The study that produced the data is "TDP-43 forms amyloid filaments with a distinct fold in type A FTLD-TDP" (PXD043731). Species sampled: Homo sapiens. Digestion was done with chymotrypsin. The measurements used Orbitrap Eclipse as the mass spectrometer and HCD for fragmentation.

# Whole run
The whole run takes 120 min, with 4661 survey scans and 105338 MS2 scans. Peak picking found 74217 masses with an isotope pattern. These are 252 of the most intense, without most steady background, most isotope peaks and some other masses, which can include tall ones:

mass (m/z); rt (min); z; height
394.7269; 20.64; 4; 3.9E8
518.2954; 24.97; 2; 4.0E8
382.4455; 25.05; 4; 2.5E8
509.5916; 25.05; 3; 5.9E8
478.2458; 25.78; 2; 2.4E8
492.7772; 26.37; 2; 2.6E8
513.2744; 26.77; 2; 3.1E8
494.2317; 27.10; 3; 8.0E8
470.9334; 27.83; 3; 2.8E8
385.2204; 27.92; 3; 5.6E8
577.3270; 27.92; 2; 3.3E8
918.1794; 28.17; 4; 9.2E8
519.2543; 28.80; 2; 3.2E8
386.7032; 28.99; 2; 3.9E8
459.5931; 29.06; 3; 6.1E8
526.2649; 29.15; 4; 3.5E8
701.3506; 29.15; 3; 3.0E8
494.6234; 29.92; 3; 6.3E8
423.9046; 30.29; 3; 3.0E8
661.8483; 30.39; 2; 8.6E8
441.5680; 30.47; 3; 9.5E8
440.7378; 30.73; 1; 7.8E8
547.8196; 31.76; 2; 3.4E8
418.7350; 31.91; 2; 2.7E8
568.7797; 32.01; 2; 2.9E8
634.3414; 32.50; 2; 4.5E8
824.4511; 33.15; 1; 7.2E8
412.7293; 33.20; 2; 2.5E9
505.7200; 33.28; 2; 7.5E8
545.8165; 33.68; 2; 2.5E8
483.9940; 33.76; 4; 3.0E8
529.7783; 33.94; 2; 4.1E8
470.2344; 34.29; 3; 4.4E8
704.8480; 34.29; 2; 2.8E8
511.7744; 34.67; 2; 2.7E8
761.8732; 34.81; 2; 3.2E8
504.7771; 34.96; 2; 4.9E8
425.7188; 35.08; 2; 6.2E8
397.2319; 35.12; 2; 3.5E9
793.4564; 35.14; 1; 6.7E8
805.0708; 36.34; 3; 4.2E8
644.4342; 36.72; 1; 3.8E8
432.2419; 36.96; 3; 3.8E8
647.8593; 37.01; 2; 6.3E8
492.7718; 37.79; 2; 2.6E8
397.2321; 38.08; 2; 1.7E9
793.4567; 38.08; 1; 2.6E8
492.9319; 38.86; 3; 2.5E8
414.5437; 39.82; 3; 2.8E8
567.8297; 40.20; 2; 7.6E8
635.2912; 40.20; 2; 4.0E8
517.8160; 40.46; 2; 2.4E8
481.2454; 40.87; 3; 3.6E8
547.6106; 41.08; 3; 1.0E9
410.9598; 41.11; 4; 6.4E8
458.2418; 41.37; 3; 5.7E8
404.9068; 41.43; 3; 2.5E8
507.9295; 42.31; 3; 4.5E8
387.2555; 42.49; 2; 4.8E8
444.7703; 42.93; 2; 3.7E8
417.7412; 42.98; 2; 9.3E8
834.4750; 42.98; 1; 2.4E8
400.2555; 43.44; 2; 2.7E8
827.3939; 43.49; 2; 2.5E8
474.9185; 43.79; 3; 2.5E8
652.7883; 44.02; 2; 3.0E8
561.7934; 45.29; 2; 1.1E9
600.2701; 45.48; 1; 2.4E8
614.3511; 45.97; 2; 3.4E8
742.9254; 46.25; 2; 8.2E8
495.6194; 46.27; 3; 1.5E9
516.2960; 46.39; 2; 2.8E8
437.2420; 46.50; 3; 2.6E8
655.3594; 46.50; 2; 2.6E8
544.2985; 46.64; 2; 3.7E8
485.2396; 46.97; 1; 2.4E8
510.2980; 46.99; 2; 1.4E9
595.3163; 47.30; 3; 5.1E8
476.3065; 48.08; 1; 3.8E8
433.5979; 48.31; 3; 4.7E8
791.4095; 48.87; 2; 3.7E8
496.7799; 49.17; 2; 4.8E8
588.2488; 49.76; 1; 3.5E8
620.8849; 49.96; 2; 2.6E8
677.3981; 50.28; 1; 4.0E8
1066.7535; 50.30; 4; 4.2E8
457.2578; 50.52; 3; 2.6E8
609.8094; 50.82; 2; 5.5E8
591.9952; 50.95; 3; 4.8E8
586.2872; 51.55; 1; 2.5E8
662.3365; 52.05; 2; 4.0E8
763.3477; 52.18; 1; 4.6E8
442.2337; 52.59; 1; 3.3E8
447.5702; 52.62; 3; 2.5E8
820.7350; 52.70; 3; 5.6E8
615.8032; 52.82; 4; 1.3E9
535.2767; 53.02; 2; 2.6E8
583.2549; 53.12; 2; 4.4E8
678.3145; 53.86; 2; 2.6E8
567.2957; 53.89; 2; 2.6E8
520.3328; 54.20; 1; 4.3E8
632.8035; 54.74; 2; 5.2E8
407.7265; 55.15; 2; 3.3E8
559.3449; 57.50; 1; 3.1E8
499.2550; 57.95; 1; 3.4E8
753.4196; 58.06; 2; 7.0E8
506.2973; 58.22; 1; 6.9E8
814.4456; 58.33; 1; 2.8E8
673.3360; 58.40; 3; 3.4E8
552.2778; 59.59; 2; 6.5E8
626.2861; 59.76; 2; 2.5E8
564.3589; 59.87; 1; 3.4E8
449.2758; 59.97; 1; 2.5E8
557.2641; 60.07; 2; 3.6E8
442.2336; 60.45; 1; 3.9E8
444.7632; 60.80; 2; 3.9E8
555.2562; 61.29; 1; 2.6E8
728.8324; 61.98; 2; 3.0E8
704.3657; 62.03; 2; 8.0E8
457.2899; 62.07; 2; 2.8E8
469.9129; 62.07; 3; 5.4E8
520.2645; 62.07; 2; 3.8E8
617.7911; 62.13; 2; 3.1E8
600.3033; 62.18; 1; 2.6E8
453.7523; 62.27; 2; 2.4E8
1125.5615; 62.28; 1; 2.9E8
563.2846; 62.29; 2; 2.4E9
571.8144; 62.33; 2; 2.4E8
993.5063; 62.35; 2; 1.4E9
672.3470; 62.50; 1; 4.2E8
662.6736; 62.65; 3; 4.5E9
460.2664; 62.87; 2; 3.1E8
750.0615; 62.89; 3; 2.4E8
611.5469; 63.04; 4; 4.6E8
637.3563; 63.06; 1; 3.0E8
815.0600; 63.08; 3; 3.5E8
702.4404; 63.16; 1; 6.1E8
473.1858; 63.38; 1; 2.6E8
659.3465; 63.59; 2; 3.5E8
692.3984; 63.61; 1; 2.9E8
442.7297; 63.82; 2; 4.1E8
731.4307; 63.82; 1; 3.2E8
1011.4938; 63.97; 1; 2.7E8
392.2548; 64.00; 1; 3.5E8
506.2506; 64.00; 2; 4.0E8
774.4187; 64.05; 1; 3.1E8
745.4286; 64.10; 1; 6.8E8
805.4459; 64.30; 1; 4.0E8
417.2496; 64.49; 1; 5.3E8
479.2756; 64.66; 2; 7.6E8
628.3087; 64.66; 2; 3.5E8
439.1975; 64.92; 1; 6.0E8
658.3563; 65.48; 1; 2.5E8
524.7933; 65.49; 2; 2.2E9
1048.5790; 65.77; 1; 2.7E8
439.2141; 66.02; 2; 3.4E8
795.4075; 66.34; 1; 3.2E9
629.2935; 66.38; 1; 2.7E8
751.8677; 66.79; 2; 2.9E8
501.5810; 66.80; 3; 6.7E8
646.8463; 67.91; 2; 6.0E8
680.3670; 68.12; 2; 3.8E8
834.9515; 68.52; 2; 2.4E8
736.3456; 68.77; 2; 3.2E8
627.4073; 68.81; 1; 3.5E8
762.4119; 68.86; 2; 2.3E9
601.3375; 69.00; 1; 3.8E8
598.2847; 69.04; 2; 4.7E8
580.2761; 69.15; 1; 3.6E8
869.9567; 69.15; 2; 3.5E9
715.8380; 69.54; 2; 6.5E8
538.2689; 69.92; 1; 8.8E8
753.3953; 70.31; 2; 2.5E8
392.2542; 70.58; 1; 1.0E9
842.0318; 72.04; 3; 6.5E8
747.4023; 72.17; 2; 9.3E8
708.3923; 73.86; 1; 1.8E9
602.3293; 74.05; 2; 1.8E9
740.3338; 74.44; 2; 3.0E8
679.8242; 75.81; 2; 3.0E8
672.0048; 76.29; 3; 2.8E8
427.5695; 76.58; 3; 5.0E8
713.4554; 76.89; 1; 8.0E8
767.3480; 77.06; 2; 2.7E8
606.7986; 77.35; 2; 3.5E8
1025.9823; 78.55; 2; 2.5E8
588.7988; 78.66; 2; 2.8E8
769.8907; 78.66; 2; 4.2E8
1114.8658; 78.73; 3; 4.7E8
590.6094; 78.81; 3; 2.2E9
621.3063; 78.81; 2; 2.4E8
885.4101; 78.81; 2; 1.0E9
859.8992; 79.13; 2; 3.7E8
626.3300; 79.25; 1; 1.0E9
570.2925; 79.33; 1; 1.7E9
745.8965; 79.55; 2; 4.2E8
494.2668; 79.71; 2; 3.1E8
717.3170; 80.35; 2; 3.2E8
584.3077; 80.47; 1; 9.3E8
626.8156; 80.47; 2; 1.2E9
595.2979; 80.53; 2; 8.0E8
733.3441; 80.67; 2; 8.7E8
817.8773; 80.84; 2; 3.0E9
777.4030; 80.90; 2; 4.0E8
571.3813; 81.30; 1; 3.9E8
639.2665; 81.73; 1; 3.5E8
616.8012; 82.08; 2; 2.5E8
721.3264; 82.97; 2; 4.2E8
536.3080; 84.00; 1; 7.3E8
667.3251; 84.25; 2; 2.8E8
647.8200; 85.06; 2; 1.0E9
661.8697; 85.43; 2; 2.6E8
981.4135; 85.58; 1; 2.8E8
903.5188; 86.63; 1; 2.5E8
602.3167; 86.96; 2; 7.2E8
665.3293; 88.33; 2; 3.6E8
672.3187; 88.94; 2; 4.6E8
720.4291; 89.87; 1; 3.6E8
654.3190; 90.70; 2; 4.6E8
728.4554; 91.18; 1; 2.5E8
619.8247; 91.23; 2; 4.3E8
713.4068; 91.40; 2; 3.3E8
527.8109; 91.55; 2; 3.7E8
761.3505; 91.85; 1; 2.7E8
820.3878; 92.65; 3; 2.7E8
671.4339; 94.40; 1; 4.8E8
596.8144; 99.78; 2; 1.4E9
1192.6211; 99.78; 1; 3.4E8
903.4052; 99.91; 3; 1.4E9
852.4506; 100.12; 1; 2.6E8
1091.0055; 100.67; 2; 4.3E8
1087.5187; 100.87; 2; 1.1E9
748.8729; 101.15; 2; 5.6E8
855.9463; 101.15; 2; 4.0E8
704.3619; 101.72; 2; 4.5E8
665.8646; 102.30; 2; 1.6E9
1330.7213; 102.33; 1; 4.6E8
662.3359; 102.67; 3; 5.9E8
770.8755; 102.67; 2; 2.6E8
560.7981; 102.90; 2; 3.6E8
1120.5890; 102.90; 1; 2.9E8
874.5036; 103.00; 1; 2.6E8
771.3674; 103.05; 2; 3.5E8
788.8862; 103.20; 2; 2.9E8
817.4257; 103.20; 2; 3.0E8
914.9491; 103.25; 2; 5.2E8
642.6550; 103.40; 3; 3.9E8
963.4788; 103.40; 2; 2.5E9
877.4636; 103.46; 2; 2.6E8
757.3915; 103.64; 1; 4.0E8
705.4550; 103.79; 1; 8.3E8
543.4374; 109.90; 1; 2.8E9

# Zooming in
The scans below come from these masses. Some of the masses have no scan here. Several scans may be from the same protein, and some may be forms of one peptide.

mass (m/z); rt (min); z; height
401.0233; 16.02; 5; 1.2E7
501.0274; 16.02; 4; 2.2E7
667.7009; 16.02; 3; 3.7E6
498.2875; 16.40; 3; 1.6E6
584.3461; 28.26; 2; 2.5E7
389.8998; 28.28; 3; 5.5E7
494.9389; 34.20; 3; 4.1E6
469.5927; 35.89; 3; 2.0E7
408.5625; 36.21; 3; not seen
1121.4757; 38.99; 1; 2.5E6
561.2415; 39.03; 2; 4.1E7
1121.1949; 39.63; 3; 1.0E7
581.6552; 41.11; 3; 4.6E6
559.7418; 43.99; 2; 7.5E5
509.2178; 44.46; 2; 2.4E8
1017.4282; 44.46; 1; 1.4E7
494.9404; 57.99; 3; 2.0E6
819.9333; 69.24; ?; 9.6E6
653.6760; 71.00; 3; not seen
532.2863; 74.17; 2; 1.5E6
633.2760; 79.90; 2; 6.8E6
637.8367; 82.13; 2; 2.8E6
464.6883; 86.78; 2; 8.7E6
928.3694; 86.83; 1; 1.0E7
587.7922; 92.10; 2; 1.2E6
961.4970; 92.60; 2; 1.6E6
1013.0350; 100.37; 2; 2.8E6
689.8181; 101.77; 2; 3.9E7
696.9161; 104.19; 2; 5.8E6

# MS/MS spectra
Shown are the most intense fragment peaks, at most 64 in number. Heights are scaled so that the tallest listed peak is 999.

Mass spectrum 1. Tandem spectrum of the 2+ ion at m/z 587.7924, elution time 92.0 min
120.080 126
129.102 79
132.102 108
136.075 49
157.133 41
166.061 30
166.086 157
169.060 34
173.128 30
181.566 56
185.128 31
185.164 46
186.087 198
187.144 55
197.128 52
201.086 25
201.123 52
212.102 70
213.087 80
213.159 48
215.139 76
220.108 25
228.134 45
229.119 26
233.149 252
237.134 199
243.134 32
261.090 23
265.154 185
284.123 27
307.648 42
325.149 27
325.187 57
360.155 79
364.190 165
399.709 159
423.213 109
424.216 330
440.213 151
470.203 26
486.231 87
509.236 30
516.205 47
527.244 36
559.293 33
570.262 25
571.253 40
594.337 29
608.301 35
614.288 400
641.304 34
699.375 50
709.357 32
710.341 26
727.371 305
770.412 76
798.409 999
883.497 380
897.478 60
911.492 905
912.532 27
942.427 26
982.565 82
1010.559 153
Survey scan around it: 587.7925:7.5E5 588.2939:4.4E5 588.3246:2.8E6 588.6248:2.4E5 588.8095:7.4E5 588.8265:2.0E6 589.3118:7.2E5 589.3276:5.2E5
Match: ANMPNLDSVTL (fairly high, 85%)
Explained peaks: {"132.10": "y1", "169.06": "b2-NH3", "186.09": "b2", "215.14": "y2-H2O", "233.15": "y2", "641.30": "b6", "942.43": "b9"}

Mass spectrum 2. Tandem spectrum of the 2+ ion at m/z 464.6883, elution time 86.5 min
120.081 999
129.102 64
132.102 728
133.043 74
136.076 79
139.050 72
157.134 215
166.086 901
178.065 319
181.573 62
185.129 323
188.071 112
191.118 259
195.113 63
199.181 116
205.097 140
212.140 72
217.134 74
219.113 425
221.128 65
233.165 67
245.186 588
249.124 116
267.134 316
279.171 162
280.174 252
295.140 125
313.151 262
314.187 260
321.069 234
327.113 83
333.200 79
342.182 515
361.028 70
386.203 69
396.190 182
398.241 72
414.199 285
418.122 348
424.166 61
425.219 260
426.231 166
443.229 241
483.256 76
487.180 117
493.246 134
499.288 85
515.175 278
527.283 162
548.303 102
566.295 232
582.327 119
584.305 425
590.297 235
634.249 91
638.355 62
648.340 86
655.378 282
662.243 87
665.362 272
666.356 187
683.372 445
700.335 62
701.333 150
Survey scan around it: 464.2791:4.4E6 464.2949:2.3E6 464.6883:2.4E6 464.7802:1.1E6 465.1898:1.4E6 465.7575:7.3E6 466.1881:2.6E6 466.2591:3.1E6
Match: C(+57.02)C(+57.02)PPFTF (high, 99%)
Explained peaks: {"120.08": "immonium F", "133.04": "a1", "166.09": "y1", "249.12": "y2-H2O", "267.13": "y2", "321.07": "b2", "342.18": "internal-PPF", "396.19": "y3-H2O", "414.20": "y3", "418.12": "b3", "443.23": "internal-PPFT", "487.18": "a4", "493.25": "y4-H2O", "515.18": "b4", "590.30": "y5-H2O", "634.25": "a5", "662.24": "b5"}

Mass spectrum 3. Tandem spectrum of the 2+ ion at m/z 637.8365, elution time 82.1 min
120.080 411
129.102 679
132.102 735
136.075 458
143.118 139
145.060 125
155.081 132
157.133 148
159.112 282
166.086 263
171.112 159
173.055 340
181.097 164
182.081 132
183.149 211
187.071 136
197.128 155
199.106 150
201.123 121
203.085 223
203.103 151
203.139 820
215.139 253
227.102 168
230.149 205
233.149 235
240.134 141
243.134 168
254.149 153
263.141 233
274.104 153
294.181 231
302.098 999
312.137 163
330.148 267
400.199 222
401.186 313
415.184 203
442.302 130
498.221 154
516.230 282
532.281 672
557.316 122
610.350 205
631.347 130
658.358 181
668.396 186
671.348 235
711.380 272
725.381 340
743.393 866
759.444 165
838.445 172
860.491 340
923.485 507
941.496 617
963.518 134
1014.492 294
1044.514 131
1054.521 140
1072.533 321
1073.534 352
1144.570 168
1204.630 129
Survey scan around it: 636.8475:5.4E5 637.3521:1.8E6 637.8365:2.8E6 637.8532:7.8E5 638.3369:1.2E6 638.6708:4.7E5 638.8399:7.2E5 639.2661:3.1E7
Match: DGELTKVPTMAL (high, 99%)
Explained peaks: {"132.10": "y1", "145.06": "a2", "171.11": "internal-PT-CO", "173.06": "b2", "181.10": "internal-PT-H2O", "187.07": "internal-GE", "197.13": "internal-VP", "199.11": "internal-PT", "203.09": "internal-MA", "203.14": "y2", "215.14": "internal-LT", "230.15": "internal-TK", "243.13": "internal-EL", "274.10": "a3", "302.10": "b3", "312.14": "internal-PTM-H2O", "330.15": "internal-PTM", "401.19": "internal-PTMA", "415.18": "b4", "442.30": "internal-LTKV", "498.22": "b5-H2O", "516.23": "b5", "532.28": "y5", "631.35": "y6", "725.38": "b7-H2O", "743.39": "b7", "759.44": "y7", "860.49": "y8", "923.49": "b9-H2O", "941.50": "b9", "1054.52": "b10-H2O", "1072.53": "b10", "1073.53": "b10 isotope"}

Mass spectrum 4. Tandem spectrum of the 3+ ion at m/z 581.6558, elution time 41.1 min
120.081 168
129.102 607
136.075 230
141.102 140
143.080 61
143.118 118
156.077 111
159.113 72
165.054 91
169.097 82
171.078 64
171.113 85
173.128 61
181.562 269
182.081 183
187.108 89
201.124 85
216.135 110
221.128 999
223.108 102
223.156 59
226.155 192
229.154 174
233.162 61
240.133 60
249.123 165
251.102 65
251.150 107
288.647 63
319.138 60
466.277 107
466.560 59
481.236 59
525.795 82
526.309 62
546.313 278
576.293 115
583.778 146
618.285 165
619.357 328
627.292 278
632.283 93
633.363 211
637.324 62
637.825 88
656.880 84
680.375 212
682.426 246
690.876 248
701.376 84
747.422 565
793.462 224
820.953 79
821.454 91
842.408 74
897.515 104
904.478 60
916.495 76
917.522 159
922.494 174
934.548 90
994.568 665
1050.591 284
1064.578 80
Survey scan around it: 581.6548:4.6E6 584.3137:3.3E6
Match: TFLN(+0.98)SKKEIVDRKY isolated at M+1 (fairly high, 90%)
Explained peaks: {"120.08": "immonium F", "136.08": "immonium Y", "182.08": "y1", "221.13": "a2", "249.12": "b2", "466.28": "y3", "525.80": "y8++", "633.36": "y10++", "680.38": "y5", "690.88": "y11++", "747.42": "y12++", "793.46": "y6", "820.95": "y13++", "821.45": "y13++ isotope", "904.48": "y7-H2O", "922.49": "y7", "1050.59": "y8"}

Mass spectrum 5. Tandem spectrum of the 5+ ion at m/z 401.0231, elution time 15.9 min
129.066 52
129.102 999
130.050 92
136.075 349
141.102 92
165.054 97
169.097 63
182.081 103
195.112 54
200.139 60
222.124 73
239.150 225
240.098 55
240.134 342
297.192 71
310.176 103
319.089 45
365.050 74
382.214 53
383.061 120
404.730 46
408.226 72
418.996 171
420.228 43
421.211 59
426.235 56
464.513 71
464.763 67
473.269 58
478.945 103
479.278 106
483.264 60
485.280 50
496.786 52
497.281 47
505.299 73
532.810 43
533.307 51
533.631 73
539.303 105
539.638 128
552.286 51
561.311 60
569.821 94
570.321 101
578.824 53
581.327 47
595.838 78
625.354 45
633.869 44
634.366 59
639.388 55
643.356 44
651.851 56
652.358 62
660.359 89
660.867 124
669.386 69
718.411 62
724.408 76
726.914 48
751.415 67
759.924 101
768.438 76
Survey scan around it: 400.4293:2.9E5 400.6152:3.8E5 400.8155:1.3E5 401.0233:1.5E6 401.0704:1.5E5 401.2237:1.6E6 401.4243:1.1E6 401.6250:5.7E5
Match: (+42.01)-SQKPAKEGPRLSKNQKY (high, 99%)
Explained peaks: {"130.05": "b1", "136.08": "immonium Y", "182.08": "y1", "240.10": "b2-H2O", "297.19": "internal-KPA", "310.18": "y2", "420.23": "y3-H2O", "421.21": "y3-NH3", "426.24": "internal-PAKE", "483.26": "b4", "539.30": "y14+++", "539.64": "y14+++ isotope", "552.29": "y4", "561.31": "b10++", "595.84": "y10++", "651.85": "y11-NH3++", "652.36": "b12-H2O++", "660.36": "y11++", "724.41": "y12++", "751.42": "y13-NH3++", "759.92": "y13++"}

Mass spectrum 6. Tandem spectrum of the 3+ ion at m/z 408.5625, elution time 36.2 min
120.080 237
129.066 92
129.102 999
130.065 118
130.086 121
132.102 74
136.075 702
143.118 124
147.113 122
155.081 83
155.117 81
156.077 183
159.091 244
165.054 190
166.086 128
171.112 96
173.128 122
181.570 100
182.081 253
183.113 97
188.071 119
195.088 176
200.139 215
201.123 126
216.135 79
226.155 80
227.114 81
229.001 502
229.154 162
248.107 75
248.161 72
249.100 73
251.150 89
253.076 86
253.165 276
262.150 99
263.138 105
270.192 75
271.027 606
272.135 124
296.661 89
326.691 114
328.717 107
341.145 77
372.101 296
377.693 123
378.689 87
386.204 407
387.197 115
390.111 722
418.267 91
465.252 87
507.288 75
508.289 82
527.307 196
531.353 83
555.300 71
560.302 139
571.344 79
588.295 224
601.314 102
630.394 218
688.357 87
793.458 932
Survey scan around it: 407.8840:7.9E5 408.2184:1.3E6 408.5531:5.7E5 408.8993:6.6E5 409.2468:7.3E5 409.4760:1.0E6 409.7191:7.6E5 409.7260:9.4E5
Match: none found

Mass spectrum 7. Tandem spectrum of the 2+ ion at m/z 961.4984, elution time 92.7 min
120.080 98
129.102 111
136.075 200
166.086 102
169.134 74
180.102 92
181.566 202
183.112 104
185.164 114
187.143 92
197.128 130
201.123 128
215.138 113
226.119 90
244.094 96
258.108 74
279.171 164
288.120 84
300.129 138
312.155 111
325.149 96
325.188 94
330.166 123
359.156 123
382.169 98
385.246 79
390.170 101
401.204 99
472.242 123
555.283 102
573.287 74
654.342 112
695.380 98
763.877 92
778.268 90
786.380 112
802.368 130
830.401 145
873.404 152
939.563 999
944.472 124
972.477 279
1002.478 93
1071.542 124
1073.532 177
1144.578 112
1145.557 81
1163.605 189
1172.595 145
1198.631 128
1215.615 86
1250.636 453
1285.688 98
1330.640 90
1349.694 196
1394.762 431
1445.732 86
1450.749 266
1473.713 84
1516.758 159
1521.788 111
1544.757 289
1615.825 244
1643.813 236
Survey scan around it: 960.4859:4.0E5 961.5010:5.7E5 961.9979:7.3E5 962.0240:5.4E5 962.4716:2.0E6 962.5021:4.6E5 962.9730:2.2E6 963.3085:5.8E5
Match: LTDAATVSGAERETAAVIF (high, 99%)
Explained peaks: {"120.08": "immonium F", "166.09": "y1", "187.14": "a2", "197.13": "b2-H2O", "215.14": "b2", "258.11": "internal-DAA", "279.17": "y2", "288.12": "internal-TDA", "312.16": "b3-H2O", "330.17": "b3", "359.16": "internal-TDAA", "401.20": "b4", "472.24": "b5", "555.28": "b6-H2O", "573.29": "b6", "654.34": "b7-H2O", "763.88": "b16-H2O++", "1163.61": "y11", "1172.60": "b12", "1250.64": "y12", "1349.69": "y13", "1450.75": "y14", "1473.71": "b15", "1516.76": "a16", "1521.79": "y15", "1544.76": "b16", "1615.83": "a17", "1643.81": "b17"}

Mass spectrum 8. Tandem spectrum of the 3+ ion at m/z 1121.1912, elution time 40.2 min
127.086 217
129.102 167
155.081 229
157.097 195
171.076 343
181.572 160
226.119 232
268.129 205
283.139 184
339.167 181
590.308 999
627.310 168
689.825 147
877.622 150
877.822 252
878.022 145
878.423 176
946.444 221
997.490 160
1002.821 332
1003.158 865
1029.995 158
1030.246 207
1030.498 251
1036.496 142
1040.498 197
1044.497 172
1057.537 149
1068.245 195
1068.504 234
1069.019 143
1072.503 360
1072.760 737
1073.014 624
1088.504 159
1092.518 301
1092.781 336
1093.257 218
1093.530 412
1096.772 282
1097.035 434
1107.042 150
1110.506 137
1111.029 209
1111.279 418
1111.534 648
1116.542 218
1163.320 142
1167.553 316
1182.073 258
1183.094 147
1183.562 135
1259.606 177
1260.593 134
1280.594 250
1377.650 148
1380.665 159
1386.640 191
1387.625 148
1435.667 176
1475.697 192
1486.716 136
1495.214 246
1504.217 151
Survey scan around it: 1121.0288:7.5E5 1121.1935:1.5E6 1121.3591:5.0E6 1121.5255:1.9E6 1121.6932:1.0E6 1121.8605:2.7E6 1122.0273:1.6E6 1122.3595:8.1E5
Match: unknown

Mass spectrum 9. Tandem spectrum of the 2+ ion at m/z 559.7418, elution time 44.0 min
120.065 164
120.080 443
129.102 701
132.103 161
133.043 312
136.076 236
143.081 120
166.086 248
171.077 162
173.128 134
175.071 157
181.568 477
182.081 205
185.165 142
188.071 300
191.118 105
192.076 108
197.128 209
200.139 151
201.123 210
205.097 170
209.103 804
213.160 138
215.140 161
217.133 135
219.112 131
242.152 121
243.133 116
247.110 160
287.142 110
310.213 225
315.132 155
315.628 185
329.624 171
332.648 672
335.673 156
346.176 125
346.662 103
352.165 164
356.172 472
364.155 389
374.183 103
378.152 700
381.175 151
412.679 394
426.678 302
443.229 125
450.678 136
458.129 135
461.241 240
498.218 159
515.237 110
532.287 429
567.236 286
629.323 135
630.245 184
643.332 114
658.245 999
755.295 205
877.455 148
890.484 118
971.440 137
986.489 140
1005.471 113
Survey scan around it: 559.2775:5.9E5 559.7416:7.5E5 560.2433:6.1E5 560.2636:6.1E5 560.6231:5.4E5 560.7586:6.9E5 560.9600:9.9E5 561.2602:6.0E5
Match: SIHC(+57.02)C(+57.02)PPFT (high, 99%)
Explained peaks: {"120.07": "y1", "120.08": "immonium F", "133.04": "immonium C(cam)", "173.13": "a2", "201.12": "b2", "329.62": "b5++", "346.18": "y3-H2O", "378.15": "b6++", "426.68": "b7++", "443.23": "y4-H2O", "450.68": "y7-H2O++", "458.13": "internal-HC(+57.02)C(+57.02)", "461.24": "y4", "498.22": "b4", "630.25": "a5", "658.25": "b5", "755.30": "b6"}

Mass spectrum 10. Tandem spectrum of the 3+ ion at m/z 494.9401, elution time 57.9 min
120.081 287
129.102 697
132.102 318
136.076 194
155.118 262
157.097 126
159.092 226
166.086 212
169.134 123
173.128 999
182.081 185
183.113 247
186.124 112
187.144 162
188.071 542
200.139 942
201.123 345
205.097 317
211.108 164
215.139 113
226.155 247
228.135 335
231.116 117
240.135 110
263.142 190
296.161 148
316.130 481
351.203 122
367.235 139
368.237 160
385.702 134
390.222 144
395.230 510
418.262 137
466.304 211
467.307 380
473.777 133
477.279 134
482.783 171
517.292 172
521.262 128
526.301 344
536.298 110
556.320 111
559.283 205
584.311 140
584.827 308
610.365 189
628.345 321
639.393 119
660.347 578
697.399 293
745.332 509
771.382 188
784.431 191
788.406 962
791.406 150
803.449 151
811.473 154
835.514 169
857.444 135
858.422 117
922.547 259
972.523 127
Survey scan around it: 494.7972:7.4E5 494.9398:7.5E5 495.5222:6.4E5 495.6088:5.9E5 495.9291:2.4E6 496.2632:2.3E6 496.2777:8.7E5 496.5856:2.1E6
Match: NLSPVGRVTPKEW (high, 99%)
Explained peaks: {"159.09": "immonium W", "200.14": "a2", "205.10": "y1", "211.11": "b2-NH3", "228.14": "b2", "316.13": "y2-H2O", "390.22": "y10+++", "536.30": "y9++", "559.28": "y4", "584.83": "y10++", "610.37": "internal-PVGRVT", "628.35": "y11++", "972.52": "y8"}

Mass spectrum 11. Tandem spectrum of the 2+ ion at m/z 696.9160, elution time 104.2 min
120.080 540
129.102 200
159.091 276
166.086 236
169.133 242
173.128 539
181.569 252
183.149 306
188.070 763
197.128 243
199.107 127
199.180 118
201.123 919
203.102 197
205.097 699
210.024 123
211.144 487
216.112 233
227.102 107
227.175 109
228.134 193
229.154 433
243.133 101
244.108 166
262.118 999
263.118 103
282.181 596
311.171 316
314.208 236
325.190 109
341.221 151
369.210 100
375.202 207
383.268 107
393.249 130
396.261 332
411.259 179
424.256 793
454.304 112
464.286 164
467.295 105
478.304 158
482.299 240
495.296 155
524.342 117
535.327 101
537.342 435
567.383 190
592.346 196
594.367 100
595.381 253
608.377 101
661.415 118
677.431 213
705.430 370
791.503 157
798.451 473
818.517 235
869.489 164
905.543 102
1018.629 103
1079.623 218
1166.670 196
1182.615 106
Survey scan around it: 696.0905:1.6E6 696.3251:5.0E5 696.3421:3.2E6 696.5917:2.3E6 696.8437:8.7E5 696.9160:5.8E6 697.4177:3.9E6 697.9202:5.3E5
Match: SLLPLAPVGGIIGW (high, 99%)
Explained peaks: {"159.09": "immonium W", "173.13": "a2", "201.12": "b2", "205.10": "y1", "228.13": "internal-GGI", "244.11": "y2-H2O", "262.12": "y2", "282.18": "internal-PLA", "311.17": "internal-PVGG", "314.21": "b3", "325.19": "internal-APVG", "341.22": "internal-GGII", "375.20": "y3", "383.27": "a4", "393.25": "b4-H2O", "411.26": "b4", "424.26": "internal-PVGGI", "478.30": "internal-PLAPV", "524.34": "b5", "535.33": "internal-PLAPVG", "537.34": "internal-PVGGII", "567.38": "a6", "595.38": "b6", "791.50": "b8", "798.45": "y8", "869.49": "y9", "905.54": "b10", "1018.63": "b11", "1079.62": "y11"}

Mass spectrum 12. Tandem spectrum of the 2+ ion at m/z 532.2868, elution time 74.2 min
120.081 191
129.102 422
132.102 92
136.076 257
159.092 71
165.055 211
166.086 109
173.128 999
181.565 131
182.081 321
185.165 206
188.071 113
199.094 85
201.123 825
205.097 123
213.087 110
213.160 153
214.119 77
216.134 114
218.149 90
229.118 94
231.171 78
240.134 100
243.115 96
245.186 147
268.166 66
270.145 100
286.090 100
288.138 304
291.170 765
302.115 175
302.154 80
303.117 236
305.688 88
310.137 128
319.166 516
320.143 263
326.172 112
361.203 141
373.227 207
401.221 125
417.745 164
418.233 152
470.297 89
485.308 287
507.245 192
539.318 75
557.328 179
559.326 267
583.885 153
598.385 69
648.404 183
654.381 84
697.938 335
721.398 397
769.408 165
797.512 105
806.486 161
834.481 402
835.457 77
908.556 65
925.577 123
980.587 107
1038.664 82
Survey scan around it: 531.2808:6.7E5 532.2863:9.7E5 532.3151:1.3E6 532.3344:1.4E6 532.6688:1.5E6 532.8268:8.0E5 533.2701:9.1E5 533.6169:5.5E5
Match: DISKIPDIY (high, 99%)
Explained peaks: {"136.08": "immonium Y", "182.08": "y1", "201.12": "a2", "229.12": "b2", "418.23": "y7++", "507.25": "y4", "539.32": "b5-H2O", "557.33": "b5", "654.38": "b6", "769.41": "b7", "835.46": "y7"}

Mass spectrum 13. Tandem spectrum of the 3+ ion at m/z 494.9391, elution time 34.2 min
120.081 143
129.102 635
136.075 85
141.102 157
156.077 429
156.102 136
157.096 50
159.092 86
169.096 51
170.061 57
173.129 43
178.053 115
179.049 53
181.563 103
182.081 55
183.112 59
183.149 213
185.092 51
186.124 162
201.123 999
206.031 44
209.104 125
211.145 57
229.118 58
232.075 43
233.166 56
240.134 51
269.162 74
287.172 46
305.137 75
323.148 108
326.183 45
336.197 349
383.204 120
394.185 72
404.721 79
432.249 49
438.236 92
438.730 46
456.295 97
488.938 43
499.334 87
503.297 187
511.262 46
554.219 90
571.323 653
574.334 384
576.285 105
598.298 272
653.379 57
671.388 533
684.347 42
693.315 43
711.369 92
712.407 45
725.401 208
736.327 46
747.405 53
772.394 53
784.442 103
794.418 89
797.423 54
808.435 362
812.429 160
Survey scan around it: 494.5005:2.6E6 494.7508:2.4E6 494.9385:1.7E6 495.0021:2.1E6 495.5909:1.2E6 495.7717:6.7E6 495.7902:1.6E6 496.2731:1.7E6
Match: IRSVDPGSPAARSGL (high, 99%)
Explained peaks: {"240.13": "internal-PAA", "336.20": "y7++", "456.30": "b4", "488.94": "prec-H2O+++", "503.30": "y5", "571.32": "b5", "574.33": "y6", "653.38": "y7-H2O", "671.39": "y7", "725.40": "b7", "794.42": "b8-H2O", "797.42": "y9-H2O", "812.43": "b8"}

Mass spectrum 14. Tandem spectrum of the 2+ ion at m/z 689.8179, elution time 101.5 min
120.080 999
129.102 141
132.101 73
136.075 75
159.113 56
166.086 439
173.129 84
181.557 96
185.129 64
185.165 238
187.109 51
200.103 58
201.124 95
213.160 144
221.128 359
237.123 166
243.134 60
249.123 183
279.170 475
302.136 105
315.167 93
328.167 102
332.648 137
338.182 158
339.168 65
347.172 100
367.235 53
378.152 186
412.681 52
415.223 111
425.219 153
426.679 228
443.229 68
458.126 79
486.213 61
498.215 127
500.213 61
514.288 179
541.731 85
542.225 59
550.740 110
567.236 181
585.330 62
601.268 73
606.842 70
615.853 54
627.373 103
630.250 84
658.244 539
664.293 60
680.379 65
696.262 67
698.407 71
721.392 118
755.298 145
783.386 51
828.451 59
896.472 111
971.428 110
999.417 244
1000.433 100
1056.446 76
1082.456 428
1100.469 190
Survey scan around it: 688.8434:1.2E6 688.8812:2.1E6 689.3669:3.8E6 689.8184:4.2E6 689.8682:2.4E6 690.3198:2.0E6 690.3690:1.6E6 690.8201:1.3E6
Relative to scan 9, the neutral mass is about 260.15 Da heavier. Recurring here: that scan's b2, b4, b5, b6, b6++ and b7++. Moved by the same mass: scan 9's y4 to 721.39 (y6 here).
Match: SIHC(+57.02)C(+57.02)PPFTFL (high, 99%)
Explained peaks: {"120.08": "immonium F", "132.10": "y1", "173.13": "a2", "201.12": "b2", "221.13": "internal-FT-CO", "249.12": "internal-FT", "279.17": "y2", "338.18": "b3", "378.15": "b6++", "426.68": "b7++", "443.23": "internal-PPFT", "458.13": "internal-HC(+57.02)C(+57.02)", "498.22": "b4", "500.21": "b8++", "541.73": "b9-H2O++", "550.74": "b9++", "630.25": "a5", "658.24": "b5", "721.39": "y6", "755.30": "b6", "971.43": "a8", "999.42": "b8", "1082.46": "b9-H2O", "1100.47": "b9"}

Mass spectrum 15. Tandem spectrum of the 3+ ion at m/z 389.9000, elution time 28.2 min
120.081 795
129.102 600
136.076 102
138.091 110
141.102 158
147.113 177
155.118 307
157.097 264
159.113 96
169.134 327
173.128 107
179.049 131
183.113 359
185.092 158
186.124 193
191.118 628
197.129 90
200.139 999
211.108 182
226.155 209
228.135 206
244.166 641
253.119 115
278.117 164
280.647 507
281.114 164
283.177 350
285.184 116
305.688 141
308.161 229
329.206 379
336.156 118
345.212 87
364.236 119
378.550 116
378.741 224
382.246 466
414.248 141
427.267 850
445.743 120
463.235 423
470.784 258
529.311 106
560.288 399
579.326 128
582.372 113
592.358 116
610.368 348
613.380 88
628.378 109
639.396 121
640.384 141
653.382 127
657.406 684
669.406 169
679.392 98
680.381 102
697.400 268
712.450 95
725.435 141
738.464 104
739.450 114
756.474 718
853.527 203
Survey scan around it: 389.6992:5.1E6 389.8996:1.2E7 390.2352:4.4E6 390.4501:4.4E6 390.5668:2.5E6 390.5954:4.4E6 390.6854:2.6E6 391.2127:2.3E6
Relative to scan 10, the neutral mass is about 315.12 Da lighter. The peaks in common include that scan's b2. Shifted by that mass, divided by the ion's charge: that scan's y4 to 244.17 (y2 here), y8 to 657.41 (y6 here), y9++ to 378.74 (y7++ here), y10++ to 427.27 (y8++ here), y11++ to 470.78 (y9++ here).
Match: NLSPVGRVTPK (high, 99%)
Explained peaks: {"129.10": "y1-H2O", "147.11": "y1", "200.14": "a2", "211.11": "b2-NH3", "226.16": "y2-H2O", "228.14": "b2", "244.17": "y2", "329.21": "y6++", "345.21": "y3", "378.74": "y7++", "414.25": "internal-GRVT", "427.27": "y8++", "470.78": "y9++", "582.37": "y5-H2O", "610.37": "internal-PVGRVT", "639.40": "y6-H2O", "640.38": "y6-NH3", "657.41": "y6", "738.46": "y7-H2O", "739.45": "y7-NH3", "756.47": "y7", "853.53": "y8"}

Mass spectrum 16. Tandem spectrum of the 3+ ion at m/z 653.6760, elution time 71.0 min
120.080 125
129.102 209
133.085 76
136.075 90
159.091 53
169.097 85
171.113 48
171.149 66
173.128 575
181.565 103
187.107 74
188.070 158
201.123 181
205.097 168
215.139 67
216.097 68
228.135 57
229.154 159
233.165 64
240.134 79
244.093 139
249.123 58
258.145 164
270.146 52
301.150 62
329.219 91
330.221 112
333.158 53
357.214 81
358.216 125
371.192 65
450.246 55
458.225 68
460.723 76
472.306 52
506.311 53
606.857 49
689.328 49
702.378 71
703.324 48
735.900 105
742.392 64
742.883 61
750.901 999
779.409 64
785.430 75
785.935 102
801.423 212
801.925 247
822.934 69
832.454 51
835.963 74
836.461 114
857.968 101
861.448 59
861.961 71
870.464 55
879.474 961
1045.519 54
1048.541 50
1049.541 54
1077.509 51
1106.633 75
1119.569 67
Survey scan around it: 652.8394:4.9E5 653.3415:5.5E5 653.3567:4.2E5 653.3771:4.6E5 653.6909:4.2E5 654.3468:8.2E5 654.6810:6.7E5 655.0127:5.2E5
Match: GGELTPAGRVQAEELGRAF isolated at M+1 (fairly high, 90%)
Explained peaks: {"120.08": "immonium F", "216.10": "a3", "244.09": "b3", "270.15": "internal-TPA", "450.25": "y4", "458.23": "b5", "702.38": "y13++", "742.39": "y14-NH3++", "750.90": "y14++", "801.42": "y15++", "801.93": "y15++ isotope", "857.97": "y16++", "861.45": "b17++", "1048.54": "b11-H2O", "1049.54": "b11-NH3", "1119.57": "y10"}

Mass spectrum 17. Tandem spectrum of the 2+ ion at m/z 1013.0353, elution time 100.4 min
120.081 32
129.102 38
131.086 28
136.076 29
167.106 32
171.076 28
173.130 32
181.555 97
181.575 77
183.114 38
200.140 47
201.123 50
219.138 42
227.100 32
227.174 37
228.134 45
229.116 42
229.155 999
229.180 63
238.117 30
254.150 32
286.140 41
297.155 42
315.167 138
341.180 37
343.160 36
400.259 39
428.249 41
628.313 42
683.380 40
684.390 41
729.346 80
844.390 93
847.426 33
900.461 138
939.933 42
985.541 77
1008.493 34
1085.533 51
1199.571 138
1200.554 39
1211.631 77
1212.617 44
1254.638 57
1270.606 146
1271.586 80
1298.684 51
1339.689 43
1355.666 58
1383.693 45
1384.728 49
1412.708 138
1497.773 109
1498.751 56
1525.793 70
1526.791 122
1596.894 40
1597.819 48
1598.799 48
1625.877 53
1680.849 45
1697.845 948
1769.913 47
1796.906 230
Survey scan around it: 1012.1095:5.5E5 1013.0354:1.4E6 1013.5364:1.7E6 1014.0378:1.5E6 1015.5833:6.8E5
Match: LSNLANQIDRETGIGDVPL (high, 99%)
Explained peaks: {"173.13": "a2", "183.11": "b2-H2O", "200.14": "internal-NL-CO", "201.12": "b2", "228.13": "internal-NL", "229.12": "internal-ID", "229.16": "y2", "286.14": "internal-IGD", "297.16": "b3-H2O", "315.17": "b3", "343.16": "internal-GIGD", "428.25": "b4", "847.43": "y16-NH3++", "900.46": "y9", "1254.64": "b11", "1355.67": "b12", "1412.71": "b13", "1525.79": "b14", "1526.79": "y14", "1597.82": "y15", "1697.85": "b16", "1796.91": "b17"}

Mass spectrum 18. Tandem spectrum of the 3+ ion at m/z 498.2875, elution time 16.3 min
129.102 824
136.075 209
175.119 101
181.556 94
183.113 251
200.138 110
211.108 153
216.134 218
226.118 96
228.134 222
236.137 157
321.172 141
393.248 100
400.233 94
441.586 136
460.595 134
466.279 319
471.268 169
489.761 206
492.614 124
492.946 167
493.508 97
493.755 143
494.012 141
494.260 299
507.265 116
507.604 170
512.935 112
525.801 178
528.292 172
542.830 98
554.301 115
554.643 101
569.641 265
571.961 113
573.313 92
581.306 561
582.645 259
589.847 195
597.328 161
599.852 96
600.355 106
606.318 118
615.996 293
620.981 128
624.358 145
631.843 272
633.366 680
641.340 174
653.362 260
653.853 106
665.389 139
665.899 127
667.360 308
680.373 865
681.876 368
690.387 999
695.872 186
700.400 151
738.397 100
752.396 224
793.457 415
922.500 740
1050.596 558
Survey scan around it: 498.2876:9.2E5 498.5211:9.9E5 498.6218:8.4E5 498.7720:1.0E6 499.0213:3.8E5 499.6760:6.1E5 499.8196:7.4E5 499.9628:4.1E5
Match: LNSKKEIVDRKY (high, 99%)
Explained peaks: {"136.08": "immonium Y", "200.14": "a2", "211.11": "b2-NH3", "216.13": "internal-SK", "228.13": "b2", "400.23": "internal-DRK", "460.60": "y11+++", "466.28": "y3", "492.61": "prec-NH3+++", "492.95": "prec-NH3+++ isotope", "525.80": "y8++", "581.31": "y4", "589.85": "y9++", "624.36": "y10-H2O++", "633.37": "y10++", "680.37": "y5", "681.88": "y11-NH3++", "690.39": "y11++", "700.40": "b6", "793.46": "y6", "922.50": "y7", "1050.60": "y8"}

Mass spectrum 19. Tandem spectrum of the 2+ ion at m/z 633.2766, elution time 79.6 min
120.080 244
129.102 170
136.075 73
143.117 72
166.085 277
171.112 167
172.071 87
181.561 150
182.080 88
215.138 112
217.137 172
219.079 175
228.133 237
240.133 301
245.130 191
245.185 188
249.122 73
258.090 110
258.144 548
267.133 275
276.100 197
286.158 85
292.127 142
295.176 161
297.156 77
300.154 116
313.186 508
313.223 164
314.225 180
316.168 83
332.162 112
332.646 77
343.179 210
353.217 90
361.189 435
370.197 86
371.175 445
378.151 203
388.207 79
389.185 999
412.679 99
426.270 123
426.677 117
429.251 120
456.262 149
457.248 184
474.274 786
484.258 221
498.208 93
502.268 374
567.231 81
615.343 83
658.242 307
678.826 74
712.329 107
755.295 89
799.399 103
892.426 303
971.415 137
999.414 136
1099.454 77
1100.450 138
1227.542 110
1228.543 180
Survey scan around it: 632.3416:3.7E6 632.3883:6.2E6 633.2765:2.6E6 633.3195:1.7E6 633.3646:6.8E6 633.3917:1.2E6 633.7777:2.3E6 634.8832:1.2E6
Against scan 14, the neutral mass is about 113.08 Da lighter. Recurring here: that scan's b4, b5, b6, b6++, b7++ and b8. Moved by the same mass: that scan's y2 to 166.09 (y1 here).
Match: SIHC(+57.02)C(+57.02)PPFTF (high, 99%)
Explained peaks: {"120.08": "immonium F", "166.09": "y1", "249.12": "y2-H2O", "267.13": "y2", "378.15": "b6++", "426.68": "b7++", "498.21": "b4", "658.24": "b5", "755.30": "b6", "971.42": "a8", "999.41": "b8"}
Likely interfering peptide: LGELQKKEEEMRQMF (3+, m/z 632.65): b2 171.11, b3 300.15, y5 712.33, y8 1099.45, y9 1227.54

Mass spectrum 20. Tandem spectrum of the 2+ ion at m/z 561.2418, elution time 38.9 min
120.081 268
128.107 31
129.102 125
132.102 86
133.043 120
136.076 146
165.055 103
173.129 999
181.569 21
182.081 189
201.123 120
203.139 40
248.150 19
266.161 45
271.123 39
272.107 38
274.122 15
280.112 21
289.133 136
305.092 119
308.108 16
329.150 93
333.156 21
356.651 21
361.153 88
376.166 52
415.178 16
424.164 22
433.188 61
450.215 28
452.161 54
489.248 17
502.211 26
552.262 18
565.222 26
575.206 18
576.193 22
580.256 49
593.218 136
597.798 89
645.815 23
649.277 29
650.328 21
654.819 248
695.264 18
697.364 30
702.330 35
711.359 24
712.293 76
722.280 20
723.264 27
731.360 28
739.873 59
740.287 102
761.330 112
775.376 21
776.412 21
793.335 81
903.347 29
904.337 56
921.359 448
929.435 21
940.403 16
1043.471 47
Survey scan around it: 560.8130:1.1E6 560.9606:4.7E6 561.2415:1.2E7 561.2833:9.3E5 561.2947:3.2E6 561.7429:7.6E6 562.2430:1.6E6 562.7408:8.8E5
Match: SIC(+57.02)KSGC(+57.02)FY (high, 98%)
Explained peaks: {"120.08": "immonium F", "133.04": "immonium C(cam)", "136.08": "immonium Y", "173.13": "a2", "182.08": "y1", "201.12": "b2", "274.12": "internal-IC(+57.02)", "280.11": "internal-C(+57.02)F-CO", "289.13": "internal-C(+57.02)K", "305.09": "internal-SGC(+57.02)", "308.11": "internal-C(+57.02)F", "329.15": "y2", "333.16": "a3", "361.15": "b3", "376.17": "internal-C(+57.02)KS", "433.19": "internal-C(+57.02)KSG", "452.16": "internal-SGC(+57.02)F", "489.25": "b4", "761.33": "y6", "793.34": "b7", "903.35": "y7-H2O", "904.34": "y7-NH3", "921.36": "y7", "940.40": "b8"}

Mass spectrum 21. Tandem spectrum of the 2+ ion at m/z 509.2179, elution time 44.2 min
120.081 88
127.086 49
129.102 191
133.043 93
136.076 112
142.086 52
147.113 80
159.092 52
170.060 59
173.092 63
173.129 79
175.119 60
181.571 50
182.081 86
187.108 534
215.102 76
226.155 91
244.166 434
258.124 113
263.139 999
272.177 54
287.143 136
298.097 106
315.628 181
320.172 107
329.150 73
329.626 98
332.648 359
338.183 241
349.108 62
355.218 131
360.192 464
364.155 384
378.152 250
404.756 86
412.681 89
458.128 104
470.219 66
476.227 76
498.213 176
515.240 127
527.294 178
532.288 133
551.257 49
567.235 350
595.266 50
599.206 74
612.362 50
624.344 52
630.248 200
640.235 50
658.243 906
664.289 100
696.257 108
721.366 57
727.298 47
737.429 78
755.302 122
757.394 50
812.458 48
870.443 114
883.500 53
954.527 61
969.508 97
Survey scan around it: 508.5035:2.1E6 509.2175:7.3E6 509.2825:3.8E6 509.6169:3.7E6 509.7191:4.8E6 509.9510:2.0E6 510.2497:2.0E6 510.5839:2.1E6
Compared with scan 9, the neutral mass is about 101.05 Da lighter. The peaks in common include that scan's b4, b5, b5++, b6 and b6++. Moved by the same mass: scan 9's y4 to 360.19 (y3 here).
Match: SIHC(+57.02)C(+57.02)PPF (high, 99%)
Explained peaks: {"120.08": "immonium F", "133.04": "immonium C(cam)", "173.13": "a2", "263.14": "y2", "320.17": "b3-H2O", "329.63": "b5++", "338.18": "b3", "360.19": "y3", "378.15": "b6++", "458.13": "internal-HC(+57.02)C(+57.02)", "470.22": "a4", "498.21": "b4", "630.25": "a5", "640.24": "b5-H2O", "658.24": "b5", "727.30": "a6", "755.30": "b6"}

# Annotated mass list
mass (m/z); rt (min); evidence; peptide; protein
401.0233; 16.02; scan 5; (+42.01)-SQKPAKEGPRLSKNQKY; MOBP
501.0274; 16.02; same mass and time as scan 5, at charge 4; (+42.01)-SQKPAKEGPRLSKNQKY; MOBP
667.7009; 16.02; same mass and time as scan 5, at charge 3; (+42.01)-SQKPAKEGPRLSKNQKY; MOBP
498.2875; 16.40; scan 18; LNSKKEIVDRKY; MOBP
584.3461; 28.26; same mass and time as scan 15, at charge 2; NLSPVGRVTPK; COX7B2 (or a close relative)
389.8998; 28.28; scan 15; NLSPVGRVTPK; COX7B2 (or a close relative)
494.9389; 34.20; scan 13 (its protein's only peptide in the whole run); IRSVDPGSPAARSGL; NHERF2 (rests on one peptide)
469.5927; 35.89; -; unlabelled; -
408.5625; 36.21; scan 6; unlabelled; -
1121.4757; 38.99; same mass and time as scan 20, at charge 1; SIC(+57.02)KSGC(+57.02)FY; MOBP
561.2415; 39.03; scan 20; SIC(+57.02)KSGC(+57.02)FY; MOBP
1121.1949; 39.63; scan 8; unlabelled; -
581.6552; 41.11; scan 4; TFLN(+0.98)SKKEIVDRKY isolated at M+1; MOBP
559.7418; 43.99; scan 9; SIHC(+57.02)C(+57.02)PPFT; MOBP
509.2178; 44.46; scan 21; SIHC(+57.02)C(+57.02)PPF; MOBP
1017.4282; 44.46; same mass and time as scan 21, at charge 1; SIHC(+57.02)C(+57.02)PPF; MOBP
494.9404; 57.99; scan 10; NLSPVGRVTPKEW; COX7B2 (or a close relative)
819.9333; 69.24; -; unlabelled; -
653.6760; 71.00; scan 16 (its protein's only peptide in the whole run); GGELTPAGRVQAEELGRAF isolated at M+1; PPIP5K1 (or a close relative) (rests on one peptide)
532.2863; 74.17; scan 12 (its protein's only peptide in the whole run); DISKIPDIY; PPIP5K1 (or a close relative) (rests on one peptide)
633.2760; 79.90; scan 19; SIHC(+57.02)C(+57.02)PPFTF; MOBP
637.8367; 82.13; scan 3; DGELTKVPTMAL; GNPDA1
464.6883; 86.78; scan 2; C(+57.02)C(+57.02)PPFTF; MOBP
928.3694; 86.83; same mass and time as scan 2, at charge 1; C(+57.02)C(+57.02)PPFTF; MOBP
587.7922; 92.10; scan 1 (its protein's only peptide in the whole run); ANMPNLDSVTL; COG6 (rests on one peptide)
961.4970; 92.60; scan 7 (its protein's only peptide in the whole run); LTDAATVSGAERETAAVIF; LYPLA2 (rests on one peptide)
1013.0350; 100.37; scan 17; LSNLANQIDRETGIGDVPL; NAV1
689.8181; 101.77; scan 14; SIHC(+57.02)C(+57.02)PPFTFL; MOBP
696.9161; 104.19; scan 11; SLLPLAPVGGIIGW; NID1

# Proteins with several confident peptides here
- Scans 2, 4, 5, 9, 14, 18, 19, 20 and 21: 9 peptides of Myelin-associated oligodendrocyte basic protein (MOBP, Q13875). These scans cover residues 2-18 and 23-53 of its 183 residues.
- Scans 10 and 15: 2 peptides of Cytochrome c oxidase subunit 7B2, mitochondrial (COX7B2, Q8TF08). These scans cover residues 66-78 of its 81 residues. Each could also come from a close relative.
- Scans 12 and 16: 2 peptides of Inositol hexakisphosphate and diphosphoinositol-pentakisphosphate kinase 1 (PPIP5K1, Q6PFW1). These scans cover residues 524-542 and 731-739 of its 1433 residues. Each could also come from a close relative.